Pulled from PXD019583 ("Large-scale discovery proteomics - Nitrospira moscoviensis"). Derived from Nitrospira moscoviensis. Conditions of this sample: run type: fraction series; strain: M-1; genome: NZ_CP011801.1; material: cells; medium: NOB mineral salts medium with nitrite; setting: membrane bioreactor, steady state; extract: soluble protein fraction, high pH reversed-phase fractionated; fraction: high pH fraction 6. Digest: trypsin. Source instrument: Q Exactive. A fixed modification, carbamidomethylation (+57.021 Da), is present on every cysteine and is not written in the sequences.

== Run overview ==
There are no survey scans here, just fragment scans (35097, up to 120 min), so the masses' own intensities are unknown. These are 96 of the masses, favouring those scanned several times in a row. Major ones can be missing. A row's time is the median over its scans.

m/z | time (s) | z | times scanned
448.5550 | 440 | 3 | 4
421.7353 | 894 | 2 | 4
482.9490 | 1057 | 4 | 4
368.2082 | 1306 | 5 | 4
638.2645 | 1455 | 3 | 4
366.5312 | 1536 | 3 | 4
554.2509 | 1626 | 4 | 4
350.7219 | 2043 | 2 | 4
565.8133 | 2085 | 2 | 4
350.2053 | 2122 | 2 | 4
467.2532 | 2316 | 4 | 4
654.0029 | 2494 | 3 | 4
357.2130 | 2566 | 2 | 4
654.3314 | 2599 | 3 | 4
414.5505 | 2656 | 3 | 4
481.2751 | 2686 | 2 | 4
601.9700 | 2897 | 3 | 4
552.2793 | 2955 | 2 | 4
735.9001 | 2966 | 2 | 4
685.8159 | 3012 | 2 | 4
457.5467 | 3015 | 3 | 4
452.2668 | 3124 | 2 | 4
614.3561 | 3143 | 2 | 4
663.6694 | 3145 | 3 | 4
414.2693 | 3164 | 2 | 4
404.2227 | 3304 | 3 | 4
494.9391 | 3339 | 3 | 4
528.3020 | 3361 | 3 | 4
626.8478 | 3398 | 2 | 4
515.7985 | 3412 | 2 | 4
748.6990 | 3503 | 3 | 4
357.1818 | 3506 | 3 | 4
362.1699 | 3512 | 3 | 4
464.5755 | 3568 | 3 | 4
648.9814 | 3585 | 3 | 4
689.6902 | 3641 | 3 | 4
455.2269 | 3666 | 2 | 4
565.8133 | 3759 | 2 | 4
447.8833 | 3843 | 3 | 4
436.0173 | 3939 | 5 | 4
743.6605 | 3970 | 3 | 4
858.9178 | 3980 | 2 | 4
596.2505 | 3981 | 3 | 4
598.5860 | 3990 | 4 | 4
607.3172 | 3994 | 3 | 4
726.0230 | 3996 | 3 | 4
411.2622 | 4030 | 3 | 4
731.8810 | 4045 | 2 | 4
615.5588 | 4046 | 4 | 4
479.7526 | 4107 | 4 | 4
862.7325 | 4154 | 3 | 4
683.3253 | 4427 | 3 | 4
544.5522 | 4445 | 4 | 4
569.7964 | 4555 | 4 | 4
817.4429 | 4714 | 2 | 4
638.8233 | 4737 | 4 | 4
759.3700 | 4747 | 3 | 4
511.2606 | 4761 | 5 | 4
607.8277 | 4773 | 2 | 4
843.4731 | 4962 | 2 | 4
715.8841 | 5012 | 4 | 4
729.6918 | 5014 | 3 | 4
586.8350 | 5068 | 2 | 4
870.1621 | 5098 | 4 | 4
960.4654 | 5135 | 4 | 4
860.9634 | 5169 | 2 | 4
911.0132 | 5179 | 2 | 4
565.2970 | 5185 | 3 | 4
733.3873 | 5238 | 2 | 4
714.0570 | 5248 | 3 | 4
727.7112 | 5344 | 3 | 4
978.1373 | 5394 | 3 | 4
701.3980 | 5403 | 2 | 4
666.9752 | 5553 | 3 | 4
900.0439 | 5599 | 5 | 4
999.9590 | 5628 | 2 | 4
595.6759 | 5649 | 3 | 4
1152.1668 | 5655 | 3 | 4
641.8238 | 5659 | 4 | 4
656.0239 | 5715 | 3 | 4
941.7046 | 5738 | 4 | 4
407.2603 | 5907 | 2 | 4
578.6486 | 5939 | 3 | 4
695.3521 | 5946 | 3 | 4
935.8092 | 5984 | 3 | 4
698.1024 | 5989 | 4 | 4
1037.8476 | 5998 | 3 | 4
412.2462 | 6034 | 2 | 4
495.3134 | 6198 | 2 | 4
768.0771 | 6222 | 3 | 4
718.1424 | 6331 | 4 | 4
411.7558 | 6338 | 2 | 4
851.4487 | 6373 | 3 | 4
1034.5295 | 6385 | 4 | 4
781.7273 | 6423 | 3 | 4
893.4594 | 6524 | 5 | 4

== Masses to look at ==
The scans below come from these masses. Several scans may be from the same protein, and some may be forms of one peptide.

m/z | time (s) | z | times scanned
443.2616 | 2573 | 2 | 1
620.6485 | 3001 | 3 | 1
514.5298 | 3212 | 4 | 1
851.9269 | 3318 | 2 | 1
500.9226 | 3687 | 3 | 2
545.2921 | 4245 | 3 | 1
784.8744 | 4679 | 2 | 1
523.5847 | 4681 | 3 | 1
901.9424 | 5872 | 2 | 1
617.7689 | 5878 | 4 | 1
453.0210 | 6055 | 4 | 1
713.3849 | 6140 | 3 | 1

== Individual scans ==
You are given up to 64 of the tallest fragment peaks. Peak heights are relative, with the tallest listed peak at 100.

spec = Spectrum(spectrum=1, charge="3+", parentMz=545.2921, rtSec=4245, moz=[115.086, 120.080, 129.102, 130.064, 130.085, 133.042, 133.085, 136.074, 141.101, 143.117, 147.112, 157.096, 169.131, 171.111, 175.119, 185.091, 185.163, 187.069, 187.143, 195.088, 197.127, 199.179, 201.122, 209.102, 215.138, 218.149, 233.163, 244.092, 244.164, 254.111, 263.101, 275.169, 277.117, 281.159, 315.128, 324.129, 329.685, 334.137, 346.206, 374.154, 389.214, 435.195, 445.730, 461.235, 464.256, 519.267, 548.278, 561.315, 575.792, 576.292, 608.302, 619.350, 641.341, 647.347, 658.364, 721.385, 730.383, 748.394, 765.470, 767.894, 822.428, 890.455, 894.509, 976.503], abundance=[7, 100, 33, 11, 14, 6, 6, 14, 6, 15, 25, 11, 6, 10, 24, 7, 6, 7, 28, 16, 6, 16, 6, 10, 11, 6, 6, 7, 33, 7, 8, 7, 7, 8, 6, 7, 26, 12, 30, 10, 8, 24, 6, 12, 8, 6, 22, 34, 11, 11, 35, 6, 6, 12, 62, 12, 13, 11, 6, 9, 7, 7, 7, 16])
Ion assignments: y1 = 175.119, y4 = 464.256, y5 = 561.315, y5++ = 281.159, y6 = 658.364, y6++ = 329.685, b3 = 435.195, b4 = 548.278, b5 = 647.347, b6 = 748.394, b8 = 976.503, b13++ = 730.383, y6-NH3 = 641.341, b13-H2O++ = 721.385, a5 = 619.350, internal-TL-CO = 187.143, internal-TL-H2O = 197.127, internal-VT = 201.122, internal-TL = 215.138, immonium F = 120.080, immonium Y = 136.074
Leading candidate: RYDLVTLDPPAFAR 99%
Protein: Ribosomal RNA large subunit methyltransferase I (rlmI, A0A0K2GG23)

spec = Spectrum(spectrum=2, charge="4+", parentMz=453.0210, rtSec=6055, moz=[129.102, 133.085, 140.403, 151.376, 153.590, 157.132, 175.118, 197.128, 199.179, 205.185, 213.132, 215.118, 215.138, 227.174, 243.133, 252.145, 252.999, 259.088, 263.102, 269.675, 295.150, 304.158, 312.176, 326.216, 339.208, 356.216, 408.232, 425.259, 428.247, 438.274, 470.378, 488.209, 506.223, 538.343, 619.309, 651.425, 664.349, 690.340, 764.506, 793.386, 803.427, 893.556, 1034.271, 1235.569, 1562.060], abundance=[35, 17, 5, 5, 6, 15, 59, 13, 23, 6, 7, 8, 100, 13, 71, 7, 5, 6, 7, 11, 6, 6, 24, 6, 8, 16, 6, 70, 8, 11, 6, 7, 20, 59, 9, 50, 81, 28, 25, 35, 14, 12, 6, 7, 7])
Ion assignments: y1 = 175.118, y2 = 312.176, y3 = 425.259, y3++ = 213.132, y4 = 538.343, y4++ = 269.675, y5 = 651.425, y5++ = 326.216, y6 = 764.506, y7 = 893.556, b4 = 428.247, b6 = 690.340, b7 = 803.427, y2-NH3 = 295.150, y3-NH3 = 408.232, y7-H2O++ = 438.274, a2 = 157.132, internal-IL-CO = 199.179, internal-LE-CO = 215.138, internal-IL = 227.174, internal-LE = 243.133, internal-DF = 263.102, internal-ILE = 356.216, internal-KDFD = 506.223
Leading candidate: ALKDFDILELLIIHR 99%
Protein: Molybdopterin synthase catalytic subunit (NITMOv2_1438, A0A0K2GA93)

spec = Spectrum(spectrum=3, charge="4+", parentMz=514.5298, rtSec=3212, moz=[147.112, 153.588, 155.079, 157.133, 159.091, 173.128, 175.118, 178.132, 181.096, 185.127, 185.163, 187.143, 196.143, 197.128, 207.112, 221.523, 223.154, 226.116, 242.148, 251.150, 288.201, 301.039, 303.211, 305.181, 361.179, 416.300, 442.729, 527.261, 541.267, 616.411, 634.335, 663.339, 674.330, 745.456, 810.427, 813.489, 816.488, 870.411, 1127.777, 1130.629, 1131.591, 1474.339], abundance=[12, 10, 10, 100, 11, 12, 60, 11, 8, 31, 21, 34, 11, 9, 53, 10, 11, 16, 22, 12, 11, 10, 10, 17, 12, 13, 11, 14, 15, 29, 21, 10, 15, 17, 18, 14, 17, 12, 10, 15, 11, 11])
Ion assignments: y1 = 175.118, y2 = 303.211, y3 = 416.300, y5 = 616.411, y6 = 745.456, y7 = 816.488, y10 = 1130.629, y11++ = 634.335, b2 = 185.127, y14-NH3++ = 810.427, a2 = 157.133, internal-LH-CO = 223.154, internal-QL = 242.148, internal-LH = 251.150
Leading candidate: AIAYQQLHDQAAESILKR 99%
Protein: DNA-3-methyladenine glycosylase II (mag, A0A0K2G7B4)

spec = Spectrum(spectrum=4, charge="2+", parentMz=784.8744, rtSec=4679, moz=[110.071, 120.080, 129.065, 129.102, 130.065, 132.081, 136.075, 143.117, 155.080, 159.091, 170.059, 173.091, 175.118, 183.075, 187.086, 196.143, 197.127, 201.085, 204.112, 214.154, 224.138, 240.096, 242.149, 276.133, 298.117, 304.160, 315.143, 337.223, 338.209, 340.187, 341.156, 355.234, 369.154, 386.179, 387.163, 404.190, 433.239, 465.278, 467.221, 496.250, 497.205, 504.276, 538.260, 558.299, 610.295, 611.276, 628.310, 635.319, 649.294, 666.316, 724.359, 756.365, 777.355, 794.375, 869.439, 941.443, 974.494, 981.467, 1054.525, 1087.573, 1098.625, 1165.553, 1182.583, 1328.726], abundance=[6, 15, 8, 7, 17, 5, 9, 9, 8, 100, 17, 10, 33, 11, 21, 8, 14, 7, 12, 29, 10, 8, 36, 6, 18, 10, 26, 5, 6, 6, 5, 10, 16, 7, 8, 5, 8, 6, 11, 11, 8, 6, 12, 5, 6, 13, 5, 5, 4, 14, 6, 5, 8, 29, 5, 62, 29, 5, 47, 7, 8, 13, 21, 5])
Ion assignments: y1 = 175.118, y2 = 304.160, y3 = 467.221, y4 = 538.260, y5 = 666.316, y6 = 794.375, y7 = 941.443, y8 = 1054.525, y9 = 1182.583, b2 = 201.085, b3 = 387.163, b5 = 628.310, y5-NH3 = 649.294, y6-NH3 = 777.355, y9-NH3 = 1165.553, b2-H2O = 183.075, b3-H2O = 369.154, b5-H2O = 610.295, b5-NH3 = 611.276, a2 = 173.091, internal-FQ = 276.133, internal-WQ = 315.143, internal-AWQ = 386.179, internal-FQQ = 404.190, immonium F = 120.080, immonium Y = 136.075, immonium W = 159.091
Leading candidate: EAWQLFQQAYER 99%
Protein: Tetratricopeptide repeat protein (NITMOv2_0946, A0A0K2G8W4)
Further peaks fit a co-eluting peptide: QIIQLPLEMAGATGK, charge 2, m/z 785.43; its peaks: b2 = 242.149, b3 = 355.234, y5 = 433.239, y6 = 504.276, y7 = 635.319, y10 = 974.494, y11 = 1087.573

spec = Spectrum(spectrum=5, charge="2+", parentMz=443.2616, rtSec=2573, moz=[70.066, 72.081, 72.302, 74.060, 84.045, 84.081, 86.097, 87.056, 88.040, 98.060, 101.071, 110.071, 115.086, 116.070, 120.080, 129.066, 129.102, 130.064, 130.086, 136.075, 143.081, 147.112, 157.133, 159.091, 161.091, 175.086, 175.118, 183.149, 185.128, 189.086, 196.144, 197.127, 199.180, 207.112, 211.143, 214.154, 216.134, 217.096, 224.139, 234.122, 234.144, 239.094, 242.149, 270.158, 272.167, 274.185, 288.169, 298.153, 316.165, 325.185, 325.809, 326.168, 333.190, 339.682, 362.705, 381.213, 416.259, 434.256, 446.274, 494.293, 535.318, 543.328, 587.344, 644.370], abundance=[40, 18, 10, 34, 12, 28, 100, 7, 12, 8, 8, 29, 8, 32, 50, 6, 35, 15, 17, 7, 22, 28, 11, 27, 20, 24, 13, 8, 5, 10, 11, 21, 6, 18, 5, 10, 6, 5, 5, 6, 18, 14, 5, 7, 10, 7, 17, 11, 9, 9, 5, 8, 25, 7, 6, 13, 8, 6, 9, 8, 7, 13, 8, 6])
Ion assignments: y1 = 147.112, y2 = 333.190, y3 = 446.274, y4 = 543.328, y4++ = 272.167, y5 = 644.370, b2 = 242.149, y1-H2O = 129.102, y1-NH3 = 130.086, y2-NH3 = 316.165, b2-H2O = 224.139, b3-H2O = 325.185, b3-NH3 = 326.168, b5-H2O = 535.318, a1 = 101.071, a2 = 214.154, precursor-H2O++ = 434.256, immonium P = 70.066, immonium T = 74.060, immonium Q-NH3 = 84.045, immonium K-NH3 = 84.081, immonium L/I = 86.097, immonium W = 159.091
Leading candidate: QITPIWK 99%
Protein: Molybdopterin synthase catalytic subunit (NITMOv2_1438, A0A0K2GA93)

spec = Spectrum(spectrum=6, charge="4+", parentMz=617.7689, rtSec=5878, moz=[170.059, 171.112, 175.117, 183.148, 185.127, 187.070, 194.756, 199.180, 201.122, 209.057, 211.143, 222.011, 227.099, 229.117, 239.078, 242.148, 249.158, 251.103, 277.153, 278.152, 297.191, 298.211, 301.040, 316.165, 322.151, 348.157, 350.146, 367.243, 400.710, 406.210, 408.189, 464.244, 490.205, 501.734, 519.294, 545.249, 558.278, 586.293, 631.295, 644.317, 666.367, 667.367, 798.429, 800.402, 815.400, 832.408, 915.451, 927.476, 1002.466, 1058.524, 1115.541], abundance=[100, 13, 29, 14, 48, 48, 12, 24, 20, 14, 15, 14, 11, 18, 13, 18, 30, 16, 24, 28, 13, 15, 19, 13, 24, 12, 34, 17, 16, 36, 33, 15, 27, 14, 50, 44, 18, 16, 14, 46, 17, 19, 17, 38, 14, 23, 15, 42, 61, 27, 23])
Ion assignments: no ion series assigned
Leading candidate: not identified
Some peaks fit a peptide that may have been co-isolated: LDLKAEQEMLALLSDGVVHCTK, charge 4, m/z 618.32; its peaks: b2 = 229.117, y3 = 408.189, y4 = 545.249, y5 = 644.317, b8 = 927.476, y9 = 1002.466, b9 = 1058.524

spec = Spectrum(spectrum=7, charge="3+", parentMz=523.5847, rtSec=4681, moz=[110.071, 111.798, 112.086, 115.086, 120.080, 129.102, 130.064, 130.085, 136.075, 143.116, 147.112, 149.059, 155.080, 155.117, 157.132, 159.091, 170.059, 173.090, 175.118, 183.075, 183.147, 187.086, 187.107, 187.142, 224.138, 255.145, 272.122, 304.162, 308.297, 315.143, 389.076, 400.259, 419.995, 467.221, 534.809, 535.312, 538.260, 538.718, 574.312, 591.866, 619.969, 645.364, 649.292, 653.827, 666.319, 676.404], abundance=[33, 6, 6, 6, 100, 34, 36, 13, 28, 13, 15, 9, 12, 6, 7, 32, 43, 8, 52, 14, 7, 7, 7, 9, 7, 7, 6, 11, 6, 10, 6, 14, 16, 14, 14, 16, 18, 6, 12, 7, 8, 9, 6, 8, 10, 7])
The same neutral mass as scan 4, at another charge and at about the same time. The peaks in common include that scan's y1, y2, y3, y4 and y5.
Ion assignments: y1 = 175.118, y2 = 304.162, y3 = 467.221, y4 = 538.260, y5 = 666.319, y5-NH3 = 649.292, b2-H2O = 183.075, a2 = 173.090, internal-WQ = 315.143, immonium R-NH3 = 112.086, immonium F = 120.080, immonium Y = 136.075, immonium W = 159.091
Leading candidate: EAWQLFQQAYER 90%
Protein: Tetratricopeptide repeat protein (NITMOv2_0946, A0A0K2G8W4)

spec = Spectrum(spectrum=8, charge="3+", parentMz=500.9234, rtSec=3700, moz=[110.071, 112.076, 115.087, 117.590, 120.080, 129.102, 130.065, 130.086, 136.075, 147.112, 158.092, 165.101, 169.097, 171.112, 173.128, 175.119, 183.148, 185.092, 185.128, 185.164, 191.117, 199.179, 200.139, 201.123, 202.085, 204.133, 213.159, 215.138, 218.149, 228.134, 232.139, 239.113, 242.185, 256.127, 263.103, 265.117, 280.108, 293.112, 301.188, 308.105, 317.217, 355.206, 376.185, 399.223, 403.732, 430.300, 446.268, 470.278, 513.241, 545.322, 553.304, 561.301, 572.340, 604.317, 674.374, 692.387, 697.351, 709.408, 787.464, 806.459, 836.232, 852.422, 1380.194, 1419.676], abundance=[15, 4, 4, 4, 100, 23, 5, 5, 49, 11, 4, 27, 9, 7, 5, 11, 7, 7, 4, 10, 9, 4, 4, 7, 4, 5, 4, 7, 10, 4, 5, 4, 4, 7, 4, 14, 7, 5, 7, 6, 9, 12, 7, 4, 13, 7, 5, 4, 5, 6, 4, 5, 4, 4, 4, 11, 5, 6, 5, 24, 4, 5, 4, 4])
Ion assignments: y1 = 175.119, y2 = 232.139, y6 = 709.408, y6++ = 355.206, y7 = 806.459, y7++ = 403.732, b2 = 293.112, y1-NH3 = 158.092, y6-NH3 = 692.387, a2 = 265.117, internal-PA = 169.097, internal-LG = 171.112, internal-SP = 185.092, internal-LN-CO = 200.139, internal-LN = 228.134, internal-SPA = 256.127, immonium H = 110.071, immonium F = 120.080, immonium Y = 136.075
Leading candidate: YESPAFPHLNLGR 90%
Protein: Tetratricopeptide repeat protein (NITMOv2_0946, A0A0K2G8W4)

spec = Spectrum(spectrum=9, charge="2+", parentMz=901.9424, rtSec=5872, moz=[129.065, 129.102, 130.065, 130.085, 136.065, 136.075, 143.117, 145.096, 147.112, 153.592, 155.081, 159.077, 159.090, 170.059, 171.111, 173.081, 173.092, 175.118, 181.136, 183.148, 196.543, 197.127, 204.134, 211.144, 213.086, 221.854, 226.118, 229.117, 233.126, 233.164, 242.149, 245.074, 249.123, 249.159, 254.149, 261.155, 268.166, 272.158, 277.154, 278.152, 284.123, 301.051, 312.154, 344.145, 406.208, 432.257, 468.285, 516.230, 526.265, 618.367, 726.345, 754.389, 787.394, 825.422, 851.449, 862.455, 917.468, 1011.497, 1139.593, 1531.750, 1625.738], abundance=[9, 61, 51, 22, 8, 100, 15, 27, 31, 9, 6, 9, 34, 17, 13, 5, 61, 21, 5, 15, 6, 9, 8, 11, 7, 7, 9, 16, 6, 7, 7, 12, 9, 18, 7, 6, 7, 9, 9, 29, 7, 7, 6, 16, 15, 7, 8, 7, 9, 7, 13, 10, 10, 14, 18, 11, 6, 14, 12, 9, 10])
Ion assignments: no ion series assigned
Leading candidate: none found

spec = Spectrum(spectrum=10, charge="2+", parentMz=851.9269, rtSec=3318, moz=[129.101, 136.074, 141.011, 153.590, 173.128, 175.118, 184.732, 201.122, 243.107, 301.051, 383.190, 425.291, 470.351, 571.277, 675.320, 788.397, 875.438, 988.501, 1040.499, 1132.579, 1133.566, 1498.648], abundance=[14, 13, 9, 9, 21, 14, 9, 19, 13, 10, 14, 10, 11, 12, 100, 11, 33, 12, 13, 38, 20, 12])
Ion assignments: y1 = 175.118, y6 = 675.320, y7 = 788.397, y8 = 875.438, y9 = 988.501, y11 = 1132.579, b2 = 201.122, b6 = 571.277, a2 = 173.128, internal-NQ = 243.107
Leading candidate: SLAGNQGSLSIPMTNGR 90%
Protein: Molybdopterin synthase catalytic subunit (NITMOv2_1438, A0A0K2GA93)

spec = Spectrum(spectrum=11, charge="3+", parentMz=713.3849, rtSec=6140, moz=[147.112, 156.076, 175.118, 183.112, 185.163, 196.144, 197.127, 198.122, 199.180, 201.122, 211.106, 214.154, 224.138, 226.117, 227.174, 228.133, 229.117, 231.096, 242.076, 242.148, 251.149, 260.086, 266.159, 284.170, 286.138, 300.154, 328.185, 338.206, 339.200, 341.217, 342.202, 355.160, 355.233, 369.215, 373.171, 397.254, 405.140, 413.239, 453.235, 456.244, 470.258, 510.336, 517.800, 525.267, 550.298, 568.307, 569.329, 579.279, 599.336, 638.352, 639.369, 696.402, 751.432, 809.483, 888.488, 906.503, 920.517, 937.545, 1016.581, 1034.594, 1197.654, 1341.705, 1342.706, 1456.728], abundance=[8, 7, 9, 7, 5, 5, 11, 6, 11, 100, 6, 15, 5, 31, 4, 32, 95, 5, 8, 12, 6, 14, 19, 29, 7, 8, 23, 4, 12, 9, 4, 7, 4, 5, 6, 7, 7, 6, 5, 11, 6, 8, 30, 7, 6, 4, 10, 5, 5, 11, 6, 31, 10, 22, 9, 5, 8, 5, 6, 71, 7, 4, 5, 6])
Ion assignments: y1 = 147.112, y2 = 284.170, y3 = 397.254, y4 = 510.336, y6 = 696.402, y7 = 809.483, y8 = 937.545, y9 = 1034.594, y9++ = 517.800, y10 = 1197.654, y10++ = 599.336, y12 = 1341.705, y13 = 1456.728, b2 = 229.117, b3 = 328.185, b4 = 456.244, b5 = 569.329, y2-H2O = 266.159, y8-NH3 = 920.517, y9-H2O = 1016.581, b2-H2O = 211.106, a2 = 201.122, internal-PQ-CO = 198.122, internal-LL-CO = 199.180, internal-QL-CO = 214.154, internal-PQ = 226.117, internal-LL = 227.174, internal-VQ = 228.133, internal-DGS-H2O = 242.076, internal-QL = 242.148, internal-IH = 251.149, internal-DGS = 260.086, internal-LDG = 286.138, internal-IGE = 300.154, internal-PQI = 339.200, internal-LVQ = 341.217, internal-LLD = 342.202, internal-QLL = 355.233, internal-LDGS = 373.171, internal-IGEL = 413.239, internal-QLLD = 470.258, internal-PQIGE = 525.267, internal-PQIGEL = 638.352, y12 M+1 = 1342.706
Leading candidate: DLVQLLDGSYPQIGELIHK 99%
Protein: Molybdopterin synthase catalytic subunit (NITMOv2_1438, A0A0K2GA93)

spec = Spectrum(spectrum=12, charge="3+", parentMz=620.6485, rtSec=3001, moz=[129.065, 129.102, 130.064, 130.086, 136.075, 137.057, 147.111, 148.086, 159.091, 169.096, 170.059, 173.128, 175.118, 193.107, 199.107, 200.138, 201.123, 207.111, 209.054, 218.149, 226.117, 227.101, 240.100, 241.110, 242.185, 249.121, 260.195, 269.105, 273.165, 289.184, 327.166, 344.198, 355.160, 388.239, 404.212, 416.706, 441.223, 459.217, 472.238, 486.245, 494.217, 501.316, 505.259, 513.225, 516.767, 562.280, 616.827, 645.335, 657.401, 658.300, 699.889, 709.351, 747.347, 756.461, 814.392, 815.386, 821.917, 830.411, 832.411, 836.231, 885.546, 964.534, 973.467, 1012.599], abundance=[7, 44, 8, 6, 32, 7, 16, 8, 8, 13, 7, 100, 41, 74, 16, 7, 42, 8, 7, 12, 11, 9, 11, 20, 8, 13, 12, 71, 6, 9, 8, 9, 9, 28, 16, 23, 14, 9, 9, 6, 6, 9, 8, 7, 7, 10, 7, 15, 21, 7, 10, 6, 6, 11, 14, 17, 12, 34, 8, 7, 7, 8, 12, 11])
Relative to scan 10, the neutral mass is about 157.08 Da heavier. The peaks in common include scan 10's b2 and y1. Shifted by that mass: that scan's y6 to 832.411 (y7 here).
Ion assignments: y1 = 175.118, y3 = 388.239, y7 = 832.411, y7++ = 416.706, y9++ = 516.767, y11++ = 616.827, y12++ = 645.335, y13++ = 709.351, y16++ = 830.411, b2 = 201.123, y4-NH3 = 486.245, y7-H2O = 814.392, y7-NH3 = 815.386, y16-NH3++ = 821.917, a2 = 173.128, internal-PMTN[+0.9840]GR = 658.300
Leading candidate: SLAGNQGSLSIPMTN[+0.9840]GRR 90%
Protein: Molybdopterin synthase catalytic subunit (NITMOv2_1438, A0A0K2GA93)

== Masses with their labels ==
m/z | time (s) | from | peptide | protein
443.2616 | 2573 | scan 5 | QITPIWK | Molybdopterin synthase catalytic subunit (A0A0K2GA93)
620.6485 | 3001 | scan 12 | SLAGNQGSLSIPMTN[+0.9840]GRR | Molybdopterin synthase catalytic subunit (A0A0K2GA93)
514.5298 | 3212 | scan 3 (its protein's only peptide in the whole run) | AIAYQQLHDQAAESILKR | mag (rests on one peptide)
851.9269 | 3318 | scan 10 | SLAGNQGSLSIPMTNGR | Molybdopterin synthase catalytic subunit (A0A0K2GA93)
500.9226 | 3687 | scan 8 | YESPAFPHLNLGR | Tetratricopeptide repeat protein (A0A0K2G8W4)
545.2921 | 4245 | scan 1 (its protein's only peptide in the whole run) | RYDLVTLDPPAFAR | rlmI (rests on one peptide)
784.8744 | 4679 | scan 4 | EAWQLFQQAYER | Tetratricopeptide repeat protein (A0A0K2G8W4)
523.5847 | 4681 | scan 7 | EAWQLFQQAYER | Tetratricopeptide repeat protein (A0A0K2G8W4)
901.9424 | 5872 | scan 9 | unassigned | -
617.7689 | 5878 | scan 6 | unassigned | -
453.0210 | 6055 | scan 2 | ALKDFDILELLIIHR | Molybdopterin synthase catalytic subunit (A0A0K2GA93)
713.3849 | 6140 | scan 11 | DLVQLLDGSYPQIGELIHK | Molybdopterin synthase catalytic subunit (A0A0K2GA93)

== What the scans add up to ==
- Scans 2, 5, 10, 11 and 12: 5 peptides of Molybdopterin synthase catalytic subunit (NITMOv2_1438, A0A0K2GA93). These scans cover residues 40-57, 60-78, 187-201 and 237-243 of its 258 residues.
- Scans 4, 7 and 8: 2 peptides of Tetratricopeptide repeat protein (NITMOv2_0946, A0A0K2G8W4). These scans cover residues 19-30 and 119-131 of its 171 residues.